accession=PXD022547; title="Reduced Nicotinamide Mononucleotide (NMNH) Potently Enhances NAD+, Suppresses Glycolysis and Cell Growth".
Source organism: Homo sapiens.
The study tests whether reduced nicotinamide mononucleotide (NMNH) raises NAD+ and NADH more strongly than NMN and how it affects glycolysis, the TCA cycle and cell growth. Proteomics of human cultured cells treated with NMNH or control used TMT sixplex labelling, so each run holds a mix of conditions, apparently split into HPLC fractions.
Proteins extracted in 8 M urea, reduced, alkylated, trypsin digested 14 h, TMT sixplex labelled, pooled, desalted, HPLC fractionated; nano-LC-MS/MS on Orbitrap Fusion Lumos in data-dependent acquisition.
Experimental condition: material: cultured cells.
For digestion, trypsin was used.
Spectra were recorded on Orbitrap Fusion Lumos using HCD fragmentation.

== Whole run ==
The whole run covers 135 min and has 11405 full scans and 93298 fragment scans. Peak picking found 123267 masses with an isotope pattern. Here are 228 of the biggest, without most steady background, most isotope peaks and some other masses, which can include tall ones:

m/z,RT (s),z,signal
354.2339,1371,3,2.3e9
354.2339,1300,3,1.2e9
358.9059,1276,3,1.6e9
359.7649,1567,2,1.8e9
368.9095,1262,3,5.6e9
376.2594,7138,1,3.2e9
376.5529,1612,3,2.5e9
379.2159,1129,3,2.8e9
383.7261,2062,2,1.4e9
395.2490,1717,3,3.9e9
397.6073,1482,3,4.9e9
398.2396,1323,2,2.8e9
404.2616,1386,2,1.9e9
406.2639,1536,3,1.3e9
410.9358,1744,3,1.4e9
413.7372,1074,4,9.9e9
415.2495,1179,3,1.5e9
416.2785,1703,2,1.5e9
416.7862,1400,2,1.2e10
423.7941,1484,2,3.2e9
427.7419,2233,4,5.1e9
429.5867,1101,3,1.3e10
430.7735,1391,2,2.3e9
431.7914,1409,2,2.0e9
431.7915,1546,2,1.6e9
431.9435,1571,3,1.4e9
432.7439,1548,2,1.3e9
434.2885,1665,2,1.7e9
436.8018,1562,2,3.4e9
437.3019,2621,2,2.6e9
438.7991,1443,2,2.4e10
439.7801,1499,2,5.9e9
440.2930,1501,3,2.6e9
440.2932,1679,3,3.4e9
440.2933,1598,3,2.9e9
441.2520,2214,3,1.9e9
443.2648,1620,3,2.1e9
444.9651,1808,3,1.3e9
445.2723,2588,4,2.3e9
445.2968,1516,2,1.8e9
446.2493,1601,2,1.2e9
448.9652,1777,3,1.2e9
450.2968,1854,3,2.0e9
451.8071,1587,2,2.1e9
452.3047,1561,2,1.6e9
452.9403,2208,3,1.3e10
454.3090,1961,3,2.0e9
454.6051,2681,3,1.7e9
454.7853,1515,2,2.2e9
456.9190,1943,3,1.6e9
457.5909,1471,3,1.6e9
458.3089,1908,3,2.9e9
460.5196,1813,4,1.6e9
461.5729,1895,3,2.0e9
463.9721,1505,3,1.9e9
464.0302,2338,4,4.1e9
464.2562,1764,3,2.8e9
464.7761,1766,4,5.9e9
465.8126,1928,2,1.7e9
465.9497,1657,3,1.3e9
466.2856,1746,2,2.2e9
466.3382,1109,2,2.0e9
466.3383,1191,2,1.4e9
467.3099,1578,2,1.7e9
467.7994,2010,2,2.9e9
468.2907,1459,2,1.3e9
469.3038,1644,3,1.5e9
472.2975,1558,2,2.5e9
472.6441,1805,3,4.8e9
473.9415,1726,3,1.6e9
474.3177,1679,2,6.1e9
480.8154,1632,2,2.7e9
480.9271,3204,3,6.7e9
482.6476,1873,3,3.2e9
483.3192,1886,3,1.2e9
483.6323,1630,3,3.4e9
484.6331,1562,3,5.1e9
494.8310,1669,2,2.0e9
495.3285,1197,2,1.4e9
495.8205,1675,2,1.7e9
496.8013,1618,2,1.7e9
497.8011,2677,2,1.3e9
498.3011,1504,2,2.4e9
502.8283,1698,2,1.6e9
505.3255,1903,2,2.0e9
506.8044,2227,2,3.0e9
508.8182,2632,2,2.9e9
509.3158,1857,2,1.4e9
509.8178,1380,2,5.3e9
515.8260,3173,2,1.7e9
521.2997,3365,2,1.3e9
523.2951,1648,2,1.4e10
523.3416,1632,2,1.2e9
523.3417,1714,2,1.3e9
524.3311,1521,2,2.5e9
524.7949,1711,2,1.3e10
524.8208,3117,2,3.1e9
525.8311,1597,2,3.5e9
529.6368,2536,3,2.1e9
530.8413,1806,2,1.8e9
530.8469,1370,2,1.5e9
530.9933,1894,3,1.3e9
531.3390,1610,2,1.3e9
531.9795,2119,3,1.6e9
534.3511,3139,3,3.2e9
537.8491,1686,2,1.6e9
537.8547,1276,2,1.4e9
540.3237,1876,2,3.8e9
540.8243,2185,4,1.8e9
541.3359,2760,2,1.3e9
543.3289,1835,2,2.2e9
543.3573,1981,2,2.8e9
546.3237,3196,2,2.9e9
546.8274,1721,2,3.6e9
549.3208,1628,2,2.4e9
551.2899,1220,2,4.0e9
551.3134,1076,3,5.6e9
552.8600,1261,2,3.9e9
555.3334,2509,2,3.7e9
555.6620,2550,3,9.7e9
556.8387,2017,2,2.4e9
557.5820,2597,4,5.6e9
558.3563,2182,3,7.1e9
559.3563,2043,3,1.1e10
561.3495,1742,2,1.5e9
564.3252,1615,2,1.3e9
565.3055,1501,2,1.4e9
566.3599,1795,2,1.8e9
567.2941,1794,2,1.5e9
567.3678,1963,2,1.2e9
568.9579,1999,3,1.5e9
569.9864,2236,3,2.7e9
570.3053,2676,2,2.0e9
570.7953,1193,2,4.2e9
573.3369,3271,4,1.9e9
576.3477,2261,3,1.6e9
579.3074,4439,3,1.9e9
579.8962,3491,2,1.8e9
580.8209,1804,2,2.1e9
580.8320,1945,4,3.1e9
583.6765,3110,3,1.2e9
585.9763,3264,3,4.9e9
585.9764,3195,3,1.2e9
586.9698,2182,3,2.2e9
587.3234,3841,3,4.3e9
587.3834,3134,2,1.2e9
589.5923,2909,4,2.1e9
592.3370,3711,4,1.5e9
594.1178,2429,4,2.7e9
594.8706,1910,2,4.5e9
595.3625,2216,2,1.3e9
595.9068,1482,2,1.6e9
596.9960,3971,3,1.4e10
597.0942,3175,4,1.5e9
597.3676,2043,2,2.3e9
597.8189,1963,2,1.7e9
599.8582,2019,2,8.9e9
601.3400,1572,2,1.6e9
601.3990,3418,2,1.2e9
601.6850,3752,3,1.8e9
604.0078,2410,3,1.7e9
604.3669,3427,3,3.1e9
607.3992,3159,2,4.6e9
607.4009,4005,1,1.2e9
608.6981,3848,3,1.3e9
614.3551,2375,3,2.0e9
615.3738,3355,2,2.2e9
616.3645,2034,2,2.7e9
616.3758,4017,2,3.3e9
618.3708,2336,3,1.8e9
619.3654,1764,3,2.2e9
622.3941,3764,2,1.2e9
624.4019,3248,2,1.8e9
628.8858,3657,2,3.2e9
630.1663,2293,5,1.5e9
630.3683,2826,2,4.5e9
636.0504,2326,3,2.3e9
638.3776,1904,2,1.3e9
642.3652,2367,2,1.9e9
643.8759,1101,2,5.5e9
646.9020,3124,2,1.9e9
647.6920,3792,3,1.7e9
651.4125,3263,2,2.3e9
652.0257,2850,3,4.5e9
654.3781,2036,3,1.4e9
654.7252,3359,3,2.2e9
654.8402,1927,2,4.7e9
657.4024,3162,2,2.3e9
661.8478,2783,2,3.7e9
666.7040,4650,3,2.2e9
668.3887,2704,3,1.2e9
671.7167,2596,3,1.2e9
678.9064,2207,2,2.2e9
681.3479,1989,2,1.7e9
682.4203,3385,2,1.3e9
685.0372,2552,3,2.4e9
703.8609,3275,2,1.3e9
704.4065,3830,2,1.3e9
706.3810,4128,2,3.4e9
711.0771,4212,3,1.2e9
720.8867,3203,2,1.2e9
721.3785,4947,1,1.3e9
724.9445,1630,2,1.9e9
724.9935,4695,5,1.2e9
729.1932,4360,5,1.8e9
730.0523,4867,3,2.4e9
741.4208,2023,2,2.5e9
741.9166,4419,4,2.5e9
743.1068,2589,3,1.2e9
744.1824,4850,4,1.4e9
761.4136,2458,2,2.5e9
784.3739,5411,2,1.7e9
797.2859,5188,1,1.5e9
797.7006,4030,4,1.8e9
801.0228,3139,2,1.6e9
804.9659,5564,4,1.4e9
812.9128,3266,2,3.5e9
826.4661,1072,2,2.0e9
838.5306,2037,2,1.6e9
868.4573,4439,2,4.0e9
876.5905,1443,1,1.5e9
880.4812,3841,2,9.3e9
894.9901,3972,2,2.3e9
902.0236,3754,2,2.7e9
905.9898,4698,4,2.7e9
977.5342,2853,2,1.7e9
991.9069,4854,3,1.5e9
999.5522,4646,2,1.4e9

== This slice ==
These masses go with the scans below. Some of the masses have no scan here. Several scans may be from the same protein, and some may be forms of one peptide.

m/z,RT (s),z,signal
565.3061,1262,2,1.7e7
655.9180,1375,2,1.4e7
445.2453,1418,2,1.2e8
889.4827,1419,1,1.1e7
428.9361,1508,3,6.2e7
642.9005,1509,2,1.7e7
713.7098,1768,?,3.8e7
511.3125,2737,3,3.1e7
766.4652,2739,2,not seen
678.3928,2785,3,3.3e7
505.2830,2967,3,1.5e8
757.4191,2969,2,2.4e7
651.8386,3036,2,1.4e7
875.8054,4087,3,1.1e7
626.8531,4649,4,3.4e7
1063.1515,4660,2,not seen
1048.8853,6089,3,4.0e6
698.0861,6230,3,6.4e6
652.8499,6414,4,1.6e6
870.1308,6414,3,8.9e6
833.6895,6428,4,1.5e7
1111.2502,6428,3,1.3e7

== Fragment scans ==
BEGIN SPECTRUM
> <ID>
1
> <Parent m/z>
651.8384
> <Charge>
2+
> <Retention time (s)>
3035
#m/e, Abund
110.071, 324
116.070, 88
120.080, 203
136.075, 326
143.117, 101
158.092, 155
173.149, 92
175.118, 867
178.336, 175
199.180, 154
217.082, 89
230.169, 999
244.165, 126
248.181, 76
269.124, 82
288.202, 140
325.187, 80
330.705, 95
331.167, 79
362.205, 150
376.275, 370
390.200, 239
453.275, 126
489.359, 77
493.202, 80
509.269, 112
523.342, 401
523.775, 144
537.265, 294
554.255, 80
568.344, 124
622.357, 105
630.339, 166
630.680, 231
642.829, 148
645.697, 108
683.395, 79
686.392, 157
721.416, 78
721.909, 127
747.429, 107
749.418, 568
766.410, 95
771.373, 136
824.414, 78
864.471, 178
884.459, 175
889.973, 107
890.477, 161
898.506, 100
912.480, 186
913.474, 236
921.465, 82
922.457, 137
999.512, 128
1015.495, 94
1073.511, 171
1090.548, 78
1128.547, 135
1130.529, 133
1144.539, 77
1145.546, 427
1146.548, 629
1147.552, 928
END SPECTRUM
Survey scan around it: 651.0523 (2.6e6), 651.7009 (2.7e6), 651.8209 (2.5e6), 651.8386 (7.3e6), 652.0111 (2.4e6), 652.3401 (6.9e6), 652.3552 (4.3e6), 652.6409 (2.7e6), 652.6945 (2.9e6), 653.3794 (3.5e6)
Ion assignments: 175.118: y1+, 554.255: y4+, 766.410: y6+, 913.474: y7+, 390.200: b1+, 537.265: b2+, 749.418: b4+, 912.480: b5+, 999.512: b6+, 1128.547: b7+, 158.092: y1-NH3+, 362.205: a1+, 509.269: a2+, 622.357: a3+, 642.829: p-H2O++, 120.080: imm. F, 136.075: imm. Y, 230.169: tag ion
Sequence: (tmt)-C(cam)FLVYSER, 0.99
Protein: Isoform 2 of Ribonucleoprotein PTB-binding 1 (RAVER1, Q8IY67-2) (or a close relative)

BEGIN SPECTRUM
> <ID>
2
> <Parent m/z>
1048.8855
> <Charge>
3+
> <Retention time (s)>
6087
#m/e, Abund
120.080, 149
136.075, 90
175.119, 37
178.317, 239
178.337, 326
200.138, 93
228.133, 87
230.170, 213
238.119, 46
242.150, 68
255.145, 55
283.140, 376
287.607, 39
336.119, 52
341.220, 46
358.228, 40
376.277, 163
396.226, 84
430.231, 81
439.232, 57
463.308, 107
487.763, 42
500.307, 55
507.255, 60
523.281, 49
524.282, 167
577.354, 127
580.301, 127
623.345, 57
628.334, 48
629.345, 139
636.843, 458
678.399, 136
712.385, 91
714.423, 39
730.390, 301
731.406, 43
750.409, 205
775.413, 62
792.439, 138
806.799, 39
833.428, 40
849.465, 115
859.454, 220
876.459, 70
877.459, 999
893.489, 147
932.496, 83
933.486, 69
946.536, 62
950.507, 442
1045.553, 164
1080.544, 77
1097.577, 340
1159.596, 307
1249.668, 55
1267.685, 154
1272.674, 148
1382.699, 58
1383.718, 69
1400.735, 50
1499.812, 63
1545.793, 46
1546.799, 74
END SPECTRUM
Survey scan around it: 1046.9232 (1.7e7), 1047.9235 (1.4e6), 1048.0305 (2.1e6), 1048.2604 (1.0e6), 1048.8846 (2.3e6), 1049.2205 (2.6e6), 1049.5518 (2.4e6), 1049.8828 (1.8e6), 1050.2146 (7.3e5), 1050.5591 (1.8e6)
Ion assignments: nothing assigned
Sequence: unknown

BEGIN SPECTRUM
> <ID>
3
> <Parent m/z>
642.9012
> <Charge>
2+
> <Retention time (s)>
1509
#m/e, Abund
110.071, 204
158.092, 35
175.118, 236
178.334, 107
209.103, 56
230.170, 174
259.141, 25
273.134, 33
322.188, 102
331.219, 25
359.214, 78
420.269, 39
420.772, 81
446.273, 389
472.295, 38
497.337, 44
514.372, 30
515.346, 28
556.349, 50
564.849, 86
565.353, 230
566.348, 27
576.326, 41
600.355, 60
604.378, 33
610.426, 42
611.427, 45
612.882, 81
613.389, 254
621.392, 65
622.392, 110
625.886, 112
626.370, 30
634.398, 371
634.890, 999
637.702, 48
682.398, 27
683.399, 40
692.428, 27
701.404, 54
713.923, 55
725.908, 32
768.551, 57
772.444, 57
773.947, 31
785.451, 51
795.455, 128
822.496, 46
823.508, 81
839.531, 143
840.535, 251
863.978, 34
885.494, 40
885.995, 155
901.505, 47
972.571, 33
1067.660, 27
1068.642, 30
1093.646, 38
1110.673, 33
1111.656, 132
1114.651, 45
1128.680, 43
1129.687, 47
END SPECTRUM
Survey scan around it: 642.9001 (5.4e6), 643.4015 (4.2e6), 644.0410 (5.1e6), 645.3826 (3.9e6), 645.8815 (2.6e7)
Ion assignments: nothing assigned
Sequence: unassigned

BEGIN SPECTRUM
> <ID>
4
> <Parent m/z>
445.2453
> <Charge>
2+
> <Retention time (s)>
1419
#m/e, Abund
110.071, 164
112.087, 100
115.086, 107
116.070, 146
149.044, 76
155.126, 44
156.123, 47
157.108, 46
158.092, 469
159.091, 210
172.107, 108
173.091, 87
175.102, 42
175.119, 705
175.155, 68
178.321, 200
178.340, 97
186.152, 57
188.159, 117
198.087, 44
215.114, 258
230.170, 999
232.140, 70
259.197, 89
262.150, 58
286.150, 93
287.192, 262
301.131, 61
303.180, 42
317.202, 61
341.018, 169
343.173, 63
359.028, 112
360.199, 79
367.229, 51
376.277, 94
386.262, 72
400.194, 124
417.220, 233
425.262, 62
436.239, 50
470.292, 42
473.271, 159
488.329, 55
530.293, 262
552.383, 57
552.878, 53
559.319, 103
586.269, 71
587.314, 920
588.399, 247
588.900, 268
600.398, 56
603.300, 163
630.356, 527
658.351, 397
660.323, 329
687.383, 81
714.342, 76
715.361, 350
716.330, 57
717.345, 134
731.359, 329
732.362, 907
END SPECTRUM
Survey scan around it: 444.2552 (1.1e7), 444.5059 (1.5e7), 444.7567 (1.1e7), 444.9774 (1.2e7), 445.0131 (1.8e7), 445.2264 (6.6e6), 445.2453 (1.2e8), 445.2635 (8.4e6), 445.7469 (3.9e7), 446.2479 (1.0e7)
Ion assignments: 175.119: y1+, 232.140: y2+, 303.180: y3+, 360.199: y4+, 417.220: y5+, 603.300: y6+, 287.192: b1+, 473.271: b2+, 530.293: b3+, 587.314: b4+, 658.351: b5+, 157.108: y1-H2O+, 158.092: y1-NH3+, 215.114: y2-NH3+, 286.150: y3-NH3+, 343.173: y4-NH3+, 400.194: y5-NH3+, 586.269: y6-NH3+, 259.197: a1+, 559.319: a4+, 630.356: a5+, 436.239: p-H2O++, 301.131: int. WGG, 112.087: imm. R-NH3, 159.091: imm. W, 230.170: tag ion
Sequence: (tmt)-GWGGAGR, 0.99
Protein: Isoform 2 of Ribonucleoprotein PTB-binding 1 (RAVER1, Q8IY67-2)

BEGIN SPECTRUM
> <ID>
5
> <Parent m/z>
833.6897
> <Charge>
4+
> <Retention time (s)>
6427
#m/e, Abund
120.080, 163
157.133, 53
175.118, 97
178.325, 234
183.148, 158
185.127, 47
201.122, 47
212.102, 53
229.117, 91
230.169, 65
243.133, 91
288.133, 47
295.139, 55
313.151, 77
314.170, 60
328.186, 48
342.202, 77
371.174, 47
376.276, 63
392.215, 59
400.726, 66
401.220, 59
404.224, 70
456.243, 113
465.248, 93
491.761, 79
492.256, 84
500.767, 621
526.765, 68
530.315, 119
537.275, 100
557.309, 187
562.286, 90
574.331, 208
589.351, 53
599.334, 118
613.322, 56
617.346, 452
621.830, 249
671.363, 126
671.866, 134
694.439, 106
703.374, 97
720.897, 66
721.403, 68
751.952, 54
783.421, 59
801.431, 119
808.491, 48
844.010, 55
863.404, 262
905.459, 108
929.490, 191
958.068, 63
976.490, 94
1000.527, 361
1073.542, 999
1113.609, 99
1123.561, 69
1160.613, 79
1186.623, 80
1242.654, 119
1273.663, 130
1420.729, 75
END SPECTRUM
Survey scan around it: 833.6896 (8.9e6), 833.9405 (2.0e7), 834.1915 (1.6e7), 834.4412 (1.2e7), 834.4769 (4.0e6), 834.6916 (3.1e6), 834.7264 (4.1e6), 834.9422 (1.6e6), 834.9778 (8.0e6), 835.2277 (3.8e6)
Ion assignments: 175.118: y1+, 404.224: y3+, 574.331: y5+, 703.374: y6+, 863.404: y7+, 976.490: y8+, 1073.542: y9+, 537.275: y9++, 1186.623: y10+, 1273.663: y11+, 1420.729: y12+, 530.315: b3+, 617.346: b4+, 801.431: b6+, 929.490: b7+, 1000.527: b8+, 1113.609: b9+, 1242.654: b10+, 557.309: y5-NH3+, 599.334: b4-H2O+, 783.421: b6-H2O+, 589.351: a4+, 157.133: int. AI-CO, 185.127: int. AI, 201.122: int. SL, 229.117: int. EV, 243.133: int. IE, 295.139: int. PSQ-H2O, 313.151: int. PSQ, 314.170: int. AIE, 328.186: int. EVV, 342.202: int. IEV, 371.174: int. PIC(cam), 120.080: imm. F, 230.169: tag ion
Sequence: (tmt)-VSNSPSQAIEVVELASAFSLPIC(cam)EGLTQR, 0.99
Protein: Small ribosomal subunit protein mS39 (PTCD3, Q96EY7)

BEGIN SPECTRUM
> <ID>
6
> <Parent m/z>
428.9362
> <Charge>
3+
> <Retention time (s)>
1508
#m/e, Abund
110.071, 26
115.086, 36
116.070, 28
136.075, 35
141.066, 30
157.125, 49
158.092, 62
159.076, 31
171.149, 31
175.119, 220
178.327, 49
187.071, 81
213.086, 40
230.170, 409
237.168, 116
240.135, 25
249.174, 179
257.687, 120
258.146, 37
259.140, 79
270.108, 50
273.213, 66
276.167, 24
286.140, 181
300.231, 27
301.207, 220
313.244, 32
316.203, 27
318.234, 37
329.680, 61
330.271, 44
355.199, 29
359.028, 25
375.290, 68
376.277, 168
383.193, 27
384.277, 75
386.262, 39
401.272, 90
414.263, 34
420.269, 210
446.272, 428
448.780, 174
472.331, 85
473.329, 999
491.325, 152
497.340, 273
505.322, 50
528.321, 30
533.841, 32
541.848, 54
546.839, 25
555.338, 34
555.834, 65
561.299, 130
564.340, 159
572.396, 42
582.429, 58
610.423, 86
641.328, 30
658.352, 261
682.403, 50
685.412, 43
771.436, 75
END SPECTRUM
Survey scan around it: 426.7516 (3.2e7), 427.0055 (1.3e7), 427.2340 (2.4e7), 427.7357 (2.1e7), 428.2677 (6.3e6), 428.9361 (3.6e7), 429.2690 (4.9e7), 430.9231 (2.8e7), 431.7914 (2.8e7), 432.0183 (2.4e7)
Ion assignments: 175.119: y1+, 276.167: y2+, 446.272: y4+, 561.299: y5+, 658.352: y6+, 329.680: y6++, 771.436: y7+, 257.687: b2++, 420.269: b5++, 448.780: b6++, 505.322: b7++, 158.092: y1-NH3+, 259.140: y2-NH3+, 641.328: y6-NH3+, 497.340: b2-NH3+, 249.174: b2-NH3++, 610.423: b3-NH3+, 546.839: b8-H2O++, 330.271: a1+, 270.108: int. PDG, 286.140: int. DGL, 383.193: int. LPDG, 230.170: tag ion
Sequence: (tmt)-KRLPDGLTR, 0.95
Protein: DNA replication licensing factor MCM5 (MCM5, P33992)

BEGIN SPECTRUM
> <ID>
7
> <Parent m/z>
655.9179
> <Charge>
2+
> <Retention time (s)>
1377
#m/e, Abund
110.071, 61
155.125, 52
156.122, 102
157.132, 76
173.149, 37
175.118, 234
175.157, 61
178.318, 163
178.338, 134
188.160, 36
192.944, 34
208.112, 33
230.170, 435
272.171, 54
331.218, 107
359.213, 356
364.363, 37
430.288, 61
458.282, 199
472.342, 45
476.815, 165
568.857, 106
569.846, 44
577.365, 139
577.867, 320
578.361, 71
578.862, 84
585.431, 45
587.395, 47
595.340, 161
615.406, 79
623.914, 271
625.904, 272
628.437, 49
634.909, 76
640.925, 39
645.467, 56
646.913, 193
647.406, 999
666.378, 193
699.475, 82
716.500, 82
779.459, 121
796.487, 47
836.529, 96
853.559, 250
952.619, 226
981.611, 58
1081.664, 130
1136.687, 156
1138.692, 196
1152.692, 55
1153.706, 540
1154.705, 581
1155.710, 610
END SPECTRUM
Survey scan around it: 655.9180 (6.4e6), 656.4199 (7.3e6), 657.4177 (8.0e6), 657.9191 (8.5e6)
Ion assignments: 175.118: y1+, 645.467: y3+, 716.500: y4+, 853.559: y5+, 952.619: y6+, 476.815: y6++, 359.213: b1+, 458.282: b2+, 595.340: b3+, 666.378: b4+, 779.459: b5+, 568.857: b6++, 628.437: y3-NH3+, 699.475: y4-NH3+, 836.529: y5-NH3+, 331.218: a1+, 430.288: a2+, 646.913: p-H2O++, 647.406: p-NH3++, 110.071: imm. H, 230.170: tag ion
Sequence: (tmt)-EVHALK(tmt)R, 0.99
Protein: Ankyrin repeat domain-containing protein 54 (ANKRD54, Q6NXT1)

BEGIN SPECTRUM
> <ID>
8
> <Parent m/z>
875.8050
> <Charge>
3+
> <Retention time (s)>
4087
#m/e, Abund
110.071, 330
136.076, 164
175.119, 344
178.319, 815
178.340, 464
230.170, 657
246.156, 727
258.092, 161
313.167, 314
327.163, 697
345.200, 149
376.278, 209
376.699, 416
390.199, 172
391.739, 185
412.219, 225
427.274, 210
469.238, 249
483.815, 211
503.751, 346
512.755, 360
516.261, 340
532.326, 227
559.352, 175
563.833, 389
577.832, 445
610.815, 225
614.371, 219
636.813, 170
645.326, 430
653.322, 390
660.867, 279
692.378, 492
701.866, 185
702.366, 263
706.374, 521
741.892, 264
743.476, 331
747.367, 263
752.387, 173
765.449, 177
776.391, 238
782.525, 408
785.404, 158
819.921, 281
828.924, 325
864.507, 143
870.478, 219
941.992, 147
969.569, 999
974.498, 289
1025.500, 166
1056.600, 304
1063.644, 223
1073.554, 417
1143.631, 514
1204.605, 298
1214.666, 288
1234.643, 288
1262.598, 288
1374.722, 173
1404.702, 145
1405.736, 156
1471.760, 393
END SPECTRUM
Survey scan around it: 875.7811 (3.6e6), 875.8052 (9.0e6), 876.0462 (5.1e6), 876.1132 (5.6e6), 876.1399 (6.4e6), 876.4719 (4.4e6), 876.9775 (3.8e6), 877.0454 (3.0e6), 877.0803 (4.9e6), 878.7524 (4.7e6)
Ion assignments: 175.119: y1+, 559.352: y5+, 743.476: y7+, 969.569: y9+, 1056.600: y10+, 1143.631: y11+, 1214.666: y12+, 1374.722: y13+, 1471.760: y14+, 391.739: b5++, 577.832: b8++, 706.374: b10++, 741.892: b11++, 785.404: b12++, 828.924: b13++, 765.449: b5-NH3+, 864.507: b6-NH3+, 776.391: b12-H2O++, 819.921: b13-H2O++, 1025.500: b17-NH3++, 230.170: tag ion
Sequence: (tmt)-GLRPEVIC(cam)PC(cam)ASSPEALTVAIR, 0.90
Protein: Disco-interacting protein 2 homolog A (DIP2A, Q14689)

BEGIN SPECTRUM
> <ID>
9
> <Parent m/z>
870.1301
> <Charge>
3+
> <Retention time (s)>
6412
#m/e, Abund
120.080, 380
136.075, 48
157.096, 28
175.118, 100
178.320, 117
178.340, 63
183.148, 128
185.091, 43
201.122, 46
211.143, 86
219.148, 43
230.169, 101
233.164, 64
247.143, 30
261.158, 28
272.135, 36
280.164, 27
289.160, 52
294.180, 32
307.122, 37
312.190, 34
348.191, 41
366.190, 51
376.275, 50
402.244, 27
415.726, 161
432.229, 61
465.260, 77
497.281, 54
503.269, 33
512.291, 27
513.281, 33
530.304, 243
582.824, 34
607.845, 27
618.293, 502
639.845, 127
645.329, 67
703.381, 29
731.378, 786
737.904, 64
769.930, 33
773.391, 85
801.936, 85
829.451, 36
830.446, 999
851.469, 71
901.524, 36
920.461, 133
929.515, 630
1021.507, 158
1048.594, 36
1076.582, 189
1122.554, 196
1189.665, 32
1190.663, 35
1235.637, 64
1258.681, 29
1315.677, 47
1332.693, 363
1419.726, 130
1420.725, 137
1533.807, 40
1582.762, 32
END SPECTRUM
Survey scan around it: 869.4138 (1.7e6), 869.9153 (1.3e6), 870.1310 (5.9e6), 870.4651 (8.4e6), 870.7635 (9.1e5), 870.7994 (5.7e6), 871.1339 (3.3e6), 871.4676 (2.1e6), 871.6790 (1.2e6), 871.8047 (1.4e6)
Ion assignments: 175.118: y1+, 289.160: y2+, 402.244: y3+, 530.304: y4+, 645.329: y5+, 773.391: y6+, 920.461: y7+, 1021.507: y8+, 1122.554: y9+, 1235.637: y10+, 1332.693: y11+, 1419.726: y12+, 432.229: b2+, 503.269: b3+, 618.293: b4+, 731.378: b5+, 830.446: b6+, 929.515: b7+, 1076.582: b8+, 1189.665: b9+, 272.135: y2-NH3+, 512.291: y4-H2O+, 513.281: y4-NH3+, 1258.681: b10-H2O+, 703.381: a5+, 901.524: a7+, 1048.594: a8+, 157.096: int. SP-CO, 183.148: int. PL-CO, 185.091: int. SP, 201.122: int. LS, 211.143: int. PL, 219.148: int. VF-CO, 233.164: int. FL-CO, 247.143: int. VF, 261.158: int. FL, 294.180: int. PLT-H2O, 312.190: int. PLT, 348.191: int. FLS, 120.080: imm. F, 230.169: tag ion, 1190.663: b9+ iso1, 1420.725: y12+ iso1
Sequence: (tmt)-SDADLVVFLSPLTTFQDQLNR, 0.99
Protein: 2'-5'-oligoadenylate synthase 1 (OAS1, P00973)

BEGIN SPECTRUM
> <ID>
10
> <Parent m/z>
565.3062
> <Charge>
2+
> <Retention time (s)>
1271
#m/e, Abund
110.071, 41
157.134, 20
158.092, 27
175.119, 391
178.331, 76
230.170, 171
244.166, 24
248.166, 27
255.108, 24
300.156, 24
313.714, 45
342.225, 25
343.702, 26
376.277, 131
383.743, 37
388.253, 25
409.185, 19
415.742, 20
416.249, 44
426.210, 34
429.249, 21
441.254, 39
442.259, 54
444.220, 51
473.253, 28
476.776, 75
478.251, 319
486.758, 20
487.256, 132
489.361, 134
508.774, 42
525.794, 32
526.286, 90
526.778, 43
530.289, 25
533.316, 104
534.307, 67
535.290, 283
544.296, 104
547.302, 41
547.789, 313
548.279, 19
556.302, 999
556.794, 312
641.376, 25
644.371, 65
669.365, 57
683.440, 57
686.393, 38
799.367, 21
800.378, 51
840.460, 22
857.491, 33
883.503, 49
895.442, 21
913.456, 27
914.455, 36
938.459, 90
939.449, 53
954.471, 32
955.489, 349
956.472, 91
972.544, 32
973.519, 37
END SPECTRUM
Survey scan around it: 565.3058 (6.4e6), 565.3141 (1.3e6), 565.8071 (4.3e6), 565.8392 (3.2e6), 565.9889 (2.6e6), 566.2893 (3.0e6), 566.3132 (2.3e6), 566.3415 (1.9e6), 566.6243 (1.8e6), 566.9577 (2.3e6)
Ion assignments: 175.119: y1+, 444.220: y4+, 416.249: b1+, 530.289: b2+, 686.393: b3+, 840.460: b5+, 955.489: b6+, 478.251: b6++, 158.092: y1-NH3+, 426.210: y4-H2O+, 669.365: b3-NH3+, 938.459: b6-NH3+, 388.253: a1+, 556.302: p-H2O++, 556.794: p-NH3++, 230.170: tag ion
Sequence: (tmt)-WNRPGDR, 0.90
Protein: Alpha-globin transcription factor CP2 (TFCP2, Q12800) (or a close relative)

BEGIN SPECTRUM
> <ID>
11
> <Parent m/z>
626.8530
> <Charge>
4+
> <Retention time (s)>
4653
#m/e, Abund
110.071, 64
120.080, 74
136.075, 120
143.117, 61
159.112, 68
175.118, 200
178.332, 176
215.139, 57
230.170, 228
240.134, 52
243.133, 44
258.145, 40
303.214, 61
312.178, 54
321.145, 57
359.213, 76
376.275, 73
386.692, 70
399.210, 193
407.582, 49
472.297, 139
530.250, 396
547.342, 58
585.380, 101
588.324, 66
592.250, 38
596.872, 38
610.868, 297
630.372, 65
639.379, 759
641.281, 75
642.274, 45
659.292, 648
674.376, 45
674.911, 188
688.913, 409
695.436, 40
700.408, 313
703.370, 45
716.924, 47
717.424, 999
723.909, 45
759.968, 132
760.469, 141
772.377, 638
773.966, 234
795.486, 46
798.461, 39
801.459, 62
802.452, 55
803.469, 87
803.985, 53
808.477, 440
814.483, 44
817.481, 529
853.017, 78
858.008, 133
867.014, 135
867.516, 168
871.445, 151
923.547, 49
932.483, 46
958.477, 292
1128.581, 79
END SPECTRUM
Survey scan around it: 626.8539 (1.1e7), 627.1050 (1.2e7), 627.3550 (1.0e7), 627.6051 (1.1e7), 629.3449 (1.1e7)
Ion assignments: 175.118: y1+, 312.178: y2+, 399.210: y3+, 530.250: y4+, 659.292: y5+, 772.377: y6+, 386.692: y6++, 871.445: y7+, 958.477: y8+, 1128.581: y10+, 359.213: b1+, 472.297: b2+, 585.380: b3+, 700.408: b4+, 610.868: b6++, 639.379: b7++, 688.913: b8++, 717.424: b9++, 773.966: b10++, 817.481: b11++, 867.014: b12++, 641.281: y5-H2O+, 321.145: y5-H2O++, 630.372: b7-H2O++, 808.477: b11-H2O++, 858.008: b12-H2O++, 215.139: int. LE-CO, 240.134: int. GIS-H2O, 243.133: int. LE, 258.145: int. GIS, 110.071: imm. H, 136.075: imm. Y, 230.170: tag ion, 867.516: b12++ iso1
Sequence: (tmt)-ELLDYK(tmt)GVGISVLEMSHR, 0.99
Protein: Phosphoserine aminotransferase (PSAT1, Q9Y617)

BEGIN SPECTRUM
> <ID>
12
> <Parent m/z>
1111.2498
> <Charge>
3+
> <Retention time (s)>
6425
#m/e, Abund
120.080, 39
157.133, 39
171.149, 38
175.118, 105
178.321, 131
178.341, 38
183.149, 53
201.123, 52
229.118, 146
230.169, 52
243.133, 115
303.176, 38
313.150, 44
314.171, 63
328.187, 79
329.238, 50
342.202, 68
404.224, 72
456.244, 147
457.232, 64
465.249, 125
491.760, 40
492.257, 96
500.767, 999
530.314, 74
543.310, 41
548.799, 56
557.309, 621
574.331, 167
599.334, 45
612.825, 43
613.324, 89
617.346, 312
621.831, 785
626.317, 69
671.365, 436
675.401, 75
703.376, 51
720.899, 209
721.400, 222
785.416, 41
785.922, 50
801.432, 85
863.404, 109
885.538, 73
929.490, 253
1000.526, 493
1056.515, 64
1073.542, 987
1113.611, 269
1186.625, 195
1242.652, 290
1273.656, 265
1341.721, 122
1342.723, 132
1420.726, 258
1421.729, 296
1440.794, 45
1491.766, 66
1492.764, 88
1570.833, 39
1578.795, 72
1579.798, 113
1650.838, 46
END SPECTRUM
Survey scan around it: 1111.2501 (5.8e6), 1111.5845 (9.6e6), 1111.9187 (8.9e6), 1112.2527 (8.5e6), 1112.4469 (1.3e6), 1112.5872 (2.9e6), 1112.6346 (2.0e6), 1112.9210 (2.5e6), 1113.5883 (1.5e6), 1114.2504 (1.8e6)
The same neutral mass as scan 5, at another charge and at about the same time. The peaks in common include that scan's y3+, y5+, y6+, y7+, y9+, y10+, y11+ and y12+.
Ion assignments: 175.118: y1+, 303.176: y2+, 404.224: y3+, 574.331: y5+, 703.376: y6+, 863.404: y7+, 1073.542: y9+, 1186.625: y10+, 1273.656: y11+, 1420.726: y12+, 1491.766: y13+, 1578.795: y14+, 329.238: b1+, 530.314: b3+, 617.346: b4+, 801.432: b6+, 929.490: b7+, 1000.526: b8+, 1113.611: b9+, 1242.652: b10+, 1341.721: b11+, 1440.794: b12+, 557.309: y5-NH3+, 1056.515: y9-NH3+, 599.334: b4-H2O+, 201.123: int. SL, 229.118: int. EV, 243.133: int. IE, 313.150: int. PSQ, 314.171: int. AIE, 328.187: int. EVV, 342.202: int. IEV, 457.232: int. EVVE, 626.317: int. PSQAIE, 120.080: imm. F, 230.169: tag ion, 1342.723: b11+ iso1, 1421.729: y12+ iso1, 1492.764: y13+ iso1, 1579.798: y14+ iso1
Sequence: (tmt)-VSNSPSQAIEVVELASAFSLPIC(cam)EGLTQR, 0.99
Protein: Small ribosomal subunit protein mS39 (PTCD3, Q96EY7)

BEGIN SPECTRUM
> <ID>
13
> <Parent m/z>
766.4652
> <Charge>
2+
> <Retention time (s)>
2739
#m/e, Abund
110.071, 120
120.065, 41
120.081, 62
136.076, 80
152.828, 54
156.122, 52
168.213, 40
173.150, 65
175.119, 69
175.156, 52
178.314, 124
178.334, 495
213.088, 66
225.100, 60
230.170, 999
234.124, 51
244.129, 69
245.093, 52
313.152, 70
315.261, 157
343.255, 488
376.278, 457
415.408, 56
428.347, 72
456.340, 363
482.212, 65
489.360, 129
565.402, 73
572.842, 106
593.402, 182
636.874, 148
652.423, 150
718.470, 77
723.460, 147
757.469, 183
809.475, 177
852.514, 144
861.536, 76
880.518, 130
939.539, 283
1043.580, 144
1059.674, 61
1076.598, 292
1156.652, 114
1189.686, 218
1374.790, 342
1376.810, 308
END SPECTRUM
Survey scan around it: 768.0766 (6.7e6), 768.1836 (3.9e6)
Ion assignments: 376.278: y1+, 489.360: y2+, 652.423: y3+, 723.460: y4+, 852.514: y5+, 939.539: y6+, 1076.598: y7+, 1189.686: y8+, 343.255: b1+, 456.340: b2+, 593.402: b3+, 809.475: b5+, 880.518: b6+, 1043.580: b7+, 1156.652: b8+, 315.261: a1+, 428.347: a2+, 565.402: a3+, 757.469: p-H2O++, 225.100: int. HS, 110.071: imm. H, 136.076: imm. Y, 230.170: tag ion
Sequence: (tmt)-LLHSEAYLK(tmt), 0.99
Protein: Protein polybromo-1 (PBRM1, Q86U86)

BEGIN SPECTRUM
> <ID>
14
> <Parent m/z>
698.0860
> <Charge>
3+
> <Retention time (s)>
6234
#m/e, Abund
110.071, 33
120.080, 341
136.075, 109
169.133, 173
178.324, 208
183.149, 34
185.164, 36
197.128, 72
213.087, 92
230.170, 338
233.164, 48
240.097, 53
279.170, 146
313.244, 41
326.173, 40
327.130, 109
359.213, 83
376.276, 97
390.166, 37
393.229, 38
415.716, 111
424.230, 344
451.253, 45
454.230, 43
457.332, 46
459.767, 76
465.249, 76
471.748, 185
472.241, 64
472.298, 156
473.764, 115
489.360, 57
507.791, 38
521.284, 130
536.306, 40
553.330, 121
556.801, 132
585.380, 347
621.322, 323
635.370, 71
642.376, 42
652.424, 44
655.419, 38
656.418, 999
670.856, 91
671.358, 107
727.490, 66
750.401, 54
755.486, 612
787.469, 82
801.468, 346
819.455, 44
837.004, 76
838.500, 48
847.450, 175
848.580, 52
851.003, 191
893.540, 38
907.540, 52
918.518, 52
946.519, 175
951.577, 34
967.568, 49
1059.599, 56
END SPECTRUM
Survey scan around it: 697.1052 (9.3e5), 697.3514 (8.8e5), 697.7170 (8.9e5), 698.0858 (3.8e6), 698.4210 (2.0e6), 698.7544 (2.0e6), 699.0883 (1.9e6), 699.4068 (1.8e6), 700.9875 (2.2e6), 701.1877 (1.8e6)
Ion assignments: 279.170: y2+, 848.580: y5+, 359.213: b1+, 472.298: b2+, 585.380: b3+, 656.418: b4+, 755.486: b5+, 967.568: b7+, 801.468: b10++, 851.003: b11++, 907.540: b12++, 727.490: a5+, 169.133: int. VP-CO, 197.128: int. VP, 213.087: int. PD, 327.130: int. PDN, 457.332: int. K(tmt)V, 635.370: int. NYK(tmt), 750.401: int. DNYK(tmt), 847.450: int. PDNYK(tmt), 946.519: int. PDNYK(tmt)V, 120.080: imm. F, 136.075: imm. Y, 230.170: tag ion
Sequence: (tmt)-ELLAVPDNYK(tmt)VIFL, 0.99
Protein: Phosphoserine aminotransferase (PSAT1, Q9Y617)

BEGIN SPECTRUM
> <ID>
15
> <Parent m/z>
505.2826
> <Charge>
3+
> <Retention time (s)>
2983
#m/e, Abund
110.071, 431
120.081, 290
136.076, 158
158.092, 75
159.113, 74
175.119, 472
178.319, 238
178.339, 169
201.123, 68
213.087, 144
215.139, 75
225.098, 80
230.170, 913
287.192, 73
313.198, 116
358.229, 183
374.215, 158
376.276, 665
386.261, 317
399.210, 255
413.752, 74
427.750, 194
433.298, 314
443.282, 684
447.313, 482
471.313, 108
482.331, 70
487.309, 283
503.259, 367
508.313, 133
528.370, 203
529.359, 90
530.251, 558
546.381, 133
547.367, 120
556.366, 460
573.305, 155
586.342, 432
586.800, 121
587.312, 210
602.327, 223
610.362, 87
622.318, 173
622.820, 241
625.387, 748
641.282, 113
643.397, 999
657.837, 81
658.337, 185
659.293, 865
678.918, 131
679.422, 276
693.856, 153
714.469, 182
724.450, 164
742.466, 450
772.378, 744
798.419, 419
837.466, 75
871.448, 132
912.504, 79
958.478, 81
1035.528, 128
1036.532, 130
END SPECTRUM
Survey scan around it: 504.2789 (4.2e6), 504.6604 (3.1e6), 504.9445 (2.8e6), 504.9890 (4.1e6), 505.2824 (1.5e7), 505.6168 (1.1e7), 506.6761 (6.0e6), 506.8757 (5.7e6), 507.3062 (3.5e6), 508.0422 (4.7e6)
Against scan 11, the neutral mass is about 990.56 Da lighter. Recurring here: that scan's y1+, y3+, y4+, y5+, y6+, y7+ and y8+.
Ion assignments: 175.119: y1+, 399.210: y3+, 530.251: y4+, 659.293: y5+, 772.378: y6+, 871.448: y7+, 958.478: y8+, 287.192: b1+, 386.261: b2+, 443.282: b3+, 556.366: b4+, 643.397: b5+, 742.466: b6+, 158.092: y1-NH3+, 641.282: y5-H2O+, 625.387: b5-H2O+, 724.450: b6-H2O+, 528.370: a4+, 714.469: a6+, 201.123: int. IS, 225.098: int. SH, 110.071: imm. H, 230.170: tag ion
Sequence: (tmt)-GVGISVLEMSHR, 0.99
Protein: Phosphoserine aminotransferase (PSAT1, Q9Y617)

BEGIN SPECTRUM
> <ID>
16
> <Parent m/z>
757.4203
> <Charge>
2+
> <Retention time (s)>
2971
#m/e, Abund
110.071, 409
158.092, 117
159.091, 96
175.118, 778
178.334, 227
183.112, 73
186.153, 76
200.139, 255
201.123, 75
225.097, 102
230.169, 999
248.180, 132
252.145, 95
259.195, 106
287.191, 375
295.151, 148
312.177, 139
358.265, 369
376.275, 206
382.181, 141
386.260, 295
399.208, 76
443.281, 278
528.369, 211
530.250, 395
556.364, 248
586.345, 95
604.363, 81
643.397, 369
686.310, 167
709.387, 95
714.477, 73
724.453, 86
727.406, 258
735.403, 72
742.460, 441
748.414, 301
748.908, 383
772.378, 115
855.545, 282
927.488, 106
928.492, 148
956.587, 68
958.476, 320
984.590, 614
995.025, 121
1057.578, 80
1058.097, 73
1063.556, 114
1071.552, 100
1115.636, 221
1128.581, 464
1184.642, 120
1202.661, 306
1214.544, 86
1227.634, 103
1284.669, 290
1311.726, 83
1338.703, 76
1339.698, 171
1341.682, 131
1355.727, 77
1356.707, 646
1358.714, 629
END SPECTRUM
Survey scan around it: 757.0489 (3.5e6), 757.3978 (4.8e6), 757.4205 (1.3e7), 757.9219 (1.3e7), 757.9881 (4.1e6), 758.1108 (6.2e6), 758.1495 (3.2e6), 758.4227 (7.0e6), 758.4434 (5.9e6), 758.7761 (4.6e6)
Same neutral mass as scan 15, in a different charge state and at about the same time. Recurring here: that scan's b4+, b5+, b6+, y1+, y3+, y4+, y6+ and y8+.
Ion assignments: 175.118: y1+, 312.177: y2+, 399.208: y3+, 530.250: y4+, 772.378: y6+, 958.476: y8+, 1071.552: y9+, 1128.581: y10+, 1227.634: y11+, 287.191: b1+, 386.260: b2+, 443.281: b3+, 556.364: b4+, 643.397: b5+, 742.460: b6+, 855.545: b7+, 984.590: b8+, 1115.636: b9+, 1202.661: b10+, 158.092: y1-NH3+, 295.151: y2-NH3+, 382.181: y3-NH3+, 724.453: b6-H2O+, 1184.642: b10-H2O+, 259.195: a1+, 358.265: a2+, 528.369: a4+, 748.414: p-H2O++, 748.908: p-NH3++, 183.112: int. IS-H2O, 201.123: int. IS, 225.097: int. SH, 110.071: imm. H, 230.169: tag ion
Sequence: (tmt)-GVGISVLEMSHR, 0.99
Protein: Phosphoserine aminotransferase (PSAT1, Q9Y617)

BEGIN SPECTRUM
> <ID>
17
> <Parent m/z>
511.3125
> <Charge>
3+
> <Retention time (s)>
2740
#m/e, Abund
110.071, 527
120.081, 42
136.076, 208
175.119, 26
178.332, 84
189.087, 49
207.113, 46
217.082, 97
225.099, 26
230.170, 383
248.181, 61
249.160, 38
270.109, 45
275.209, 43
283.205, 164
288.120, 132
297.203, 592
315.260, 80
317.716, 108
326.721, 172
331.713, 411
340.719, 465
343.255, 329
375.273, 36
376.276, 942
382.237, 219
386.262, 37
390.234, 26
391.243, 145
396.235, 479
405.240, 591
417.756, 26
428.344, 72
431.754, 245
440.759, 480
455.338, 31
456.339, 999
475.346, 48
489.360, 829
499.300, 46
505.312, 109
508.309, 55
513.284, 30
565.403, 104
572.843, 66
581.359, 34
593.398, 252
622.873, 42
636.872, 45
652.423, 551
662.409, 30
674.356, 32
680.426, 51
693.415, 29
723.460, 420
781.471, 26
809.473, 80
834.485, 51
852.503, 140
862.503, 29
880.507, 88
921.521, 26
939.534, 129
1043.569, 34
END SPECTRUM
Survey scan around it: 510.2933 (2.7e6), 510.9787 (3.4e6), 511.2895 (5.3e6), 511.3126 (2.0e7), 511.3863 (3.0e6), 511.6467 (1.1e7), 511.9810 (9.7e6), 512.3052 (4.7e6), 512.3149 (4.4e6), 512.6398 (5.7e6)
Same neutral mass as scan 13, in a different charge state and at about the same time. Recurring here: that scan's b6+, b7+, y1+, y2+, y3+, y4+, y5+ and y6+.
Ion assignments: 376.276: y1+, 489.360: y2+, 652.423: y3+, 723.460: y4+, 852.503: y5+, 939.534: y6+, 343.255: b1+, 456.339: b2+, 593.398: b3+, 297.203: b3++, 680.426: b4+, 340.719: b4++, 809.473: b5+, 405.240: b5++, 880.507: b6+, 440.759: b6++, 1043.569: b7+, 921.521: y6-H2O+, 331.713: b4-H2O++, 396.235: b5-H2O++, 862.503: b6-H2O+, 431.754: b6-H2O++, 513.284: b7-H2O++, 315.260: a1+, 428.344: a2+, 565.403: a3+, 505.312: p-H2O+++, 189.087: int. SE-CO, 217.082: int. SE, 225.099: int. HS, 270.109: int. SEA-H2O, 288.120: int. SEA, 110.071: imm. H, 136.076: imm. Y, 230.170: tag ion
Sequence: (tmt)-LLHSEAYLK(tmt), 0.99
Protein: Protein polybromo-1 (PBRM1, Q86U86)

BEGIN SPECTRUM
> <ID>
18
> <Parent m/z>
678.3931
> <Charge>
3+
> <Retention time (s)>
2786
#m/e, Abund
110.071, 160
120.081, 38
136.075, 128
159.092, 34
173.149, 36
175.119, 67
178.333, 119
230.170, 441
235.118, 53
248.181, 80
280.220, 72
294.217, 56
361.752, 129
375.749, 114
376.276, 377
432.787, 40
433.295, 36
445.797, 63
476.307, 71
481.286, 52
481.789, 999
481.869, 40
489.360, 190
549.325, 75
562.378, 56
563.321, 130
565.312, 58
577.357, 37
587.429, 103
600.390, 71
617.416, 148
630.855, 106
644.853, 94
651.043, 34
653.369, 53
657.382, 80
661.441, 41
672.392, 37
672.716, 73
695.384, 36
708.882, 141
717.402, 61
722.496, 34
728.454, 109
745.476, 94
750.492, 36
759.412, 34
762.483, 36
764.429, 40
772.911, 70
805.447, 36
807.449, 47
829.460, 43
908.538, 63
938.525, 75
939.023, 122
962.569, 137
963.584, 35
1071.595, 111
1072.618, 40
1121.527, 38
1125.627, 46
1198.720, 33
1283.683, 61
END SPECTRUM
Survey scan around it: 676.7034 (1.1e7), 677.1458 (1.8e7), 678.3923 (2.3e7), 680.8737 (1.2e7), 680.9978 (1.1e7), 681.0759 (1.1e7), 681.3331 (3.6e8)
Ion assignments: 376.276: y1+, 489.360: y2+, 617.416: y3+, 745.476: y4+, 908.538: y5+, 1071.595: y6+, 1283.683: y8+, 587.429: b1+, 294.217: b1++, 750.492: b2+, 375.749: b2++, 962.569: b4+, 481.789: b4++, 1125.627: b5+, 563.321: b5++, 644.853: b6++, 708.882: b7++, 772.911: b8++, 829.460: b9++, 600.390: y3-NH3+, 728.454: y4-NH3+, 722.496: a2+, 672.392: p-H2O+++, 672.716: p-NH3+++, 136.075: imm. Y, 230.170: tag ion
Sequence: (tmt)-K(tmt)YPDYYQQIK(tmt), 0.99
Protein: Protein polybromo-1 (PBRM1, Q86U86)

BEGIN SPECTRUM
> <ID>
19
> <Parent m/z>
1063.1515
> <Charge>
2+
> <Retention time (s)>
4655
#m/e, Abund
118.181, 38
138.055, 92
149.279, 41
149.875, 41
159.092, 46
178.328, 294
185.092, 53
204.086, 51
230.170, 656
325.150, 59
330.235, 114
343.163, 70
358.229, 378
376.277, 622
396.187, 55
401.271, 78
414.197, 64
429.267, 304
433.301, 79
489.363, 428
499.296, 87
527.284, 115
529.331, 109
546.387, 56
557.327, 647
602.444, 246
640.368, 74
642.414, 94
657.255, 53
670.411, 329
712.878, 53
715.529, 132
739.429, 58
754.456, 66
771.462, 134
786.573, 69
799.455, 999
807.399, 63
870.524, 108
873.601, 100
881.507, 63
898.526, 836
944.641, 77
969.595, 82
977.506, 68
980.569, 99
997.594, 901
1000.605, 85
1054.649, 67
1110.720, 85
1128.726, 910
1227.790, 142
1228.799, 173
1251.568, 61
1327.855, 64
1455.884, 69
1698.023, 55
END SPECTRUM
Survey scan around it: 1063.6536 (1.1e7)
Ion assignments: 376.277: y1+, 489.363: y2+, 602.444: y3+, 715.529: y4+, 786.573: y5+, 873.601: y6+, 944.641: y7+, 1128.726: y9+, 1227.790: y10+, 358.229: b1+, 429.267: b2+, 557.327: b3+, 670.411: b4+, 799.455: b5+, 898.526: b6+, 997.594: b7+, 1110.720: y9-H2O+, 881.507: b6-NH3+, 980.569: b7-NH3+, 330.235: a1+, 401.271: a2+, 529.331: a3+, 642.414: a4+, 771.462: a5+, 870.524: a6+, 969.595: a7+, 1054.649: p-NH3++, 185.092: int. PS, 343.163: int. PSAS, 414.197: int. PSASA, 527.284: int. PSASAL, 230.170: tag ion, 1228.799: y10+ iso1
Sequence: (tmt)-QAQIEVVPSASALIIK(tmt), 0.99
Protein: Large ribosomal subunit protein uL11 (RPL12, P30050)

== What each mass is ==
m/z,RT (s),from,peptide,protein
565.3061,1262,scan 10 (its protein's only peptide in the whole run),(tmt)-WNRPGDR,TFCP2 (or a close relative) (rests on one peptide)
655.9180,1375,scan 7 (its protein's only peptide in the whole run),(tmt)-EVHALK(tmt)R,ANKRD54 (rests on one peptide)
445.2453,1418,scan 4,(tmt)-GWGGAGR,RAVER1
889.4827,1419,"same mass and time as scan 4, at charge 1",(tmt)-GWGGAGR,RAVER1
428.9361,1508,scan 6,(tmt)-KRLPDGLTR,MCM5
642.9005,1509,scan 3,unknown,-
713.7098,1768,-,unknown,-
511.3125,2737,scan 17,(tmt)-LLHSEAYLK(tmt),PBRM1
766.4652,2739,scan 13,(tmt)-LLHSEAYLK(tmt),PBRM1
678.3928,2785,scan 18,(tmt)-K(tmt)YPDYYQQIK(tmt),PBRM1
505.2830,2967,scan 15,(tmt)-GVGISVLEMSHR,PSAT1
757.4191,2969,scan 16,(tmt)-GVGISVLEMSHR,PSAT1
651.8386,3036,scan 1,(tmt)-C(cam)FLVYSER,RAVER1 (or a close relative)
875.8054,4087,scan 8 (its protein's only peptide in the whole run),(tmt)-GLRPEVIC(cam)PC(cam)ASSPEALTVAIR,DIP2A (rests on one peptide)
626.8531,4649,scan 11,(tmt)-ELLDYK(tmt)GVGISVLEMSHR,PSAT1
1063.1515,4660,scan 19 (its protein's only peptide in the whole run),(tmt)-QAQIEVVPSASALIIK(tmt),RPL12 (rests on one peptide)
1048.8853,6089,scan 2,unknown,-
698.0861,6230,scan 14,(tmt)-ELLAVPDNYK(tmt)VIFL,PSAT1
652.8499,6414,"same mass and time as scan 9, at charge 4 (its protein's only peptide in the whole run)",(tmt)-SDADLVVFLSPLTTFQDQLNR,OAS1 (rests on one peptide)
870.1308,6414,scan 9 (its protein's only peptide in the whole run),(tmt)-SDADLVVFLSPLTTFQDQLNR,OAS1 (rests on one peptide)
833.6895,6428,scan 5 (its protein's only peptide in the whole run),(tmt)-VSNSPSQAIEVVELASAFSLPIC(cam)EGLTQR,PTCD3 (rests on one peptide)
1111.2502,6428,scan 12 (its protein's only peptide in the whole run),(tmt)-VSNSPSQAIEVVELASAFSLPIC(cam)EGLTQR,PTCD3 (rests on one peptide)

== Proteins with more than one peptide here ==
- Scans 1 and 4: 2 peptides of Isoform 2 of Ribonucleoprotein PTB-binding 1 (RAVER1, Q8IY67-2). These scans cover residues 161-168 and 528-534 of its 739 residues. 1 of the peptides could also come from a close relative.
- Scans 11, 14, 15 and 16: 3 peptides of Phosphoserine aminotransferase (PSAT1, Q9Y617). These scans cover residues 28-45 and 62-75 of its 370 residues.
- Scans 13, 17 and 18: 2 peptides of Protein polybromo-1 (PBRM1, Q86U86). These scans cover residues 416-425 and 1604-1612 of its 1689 residues.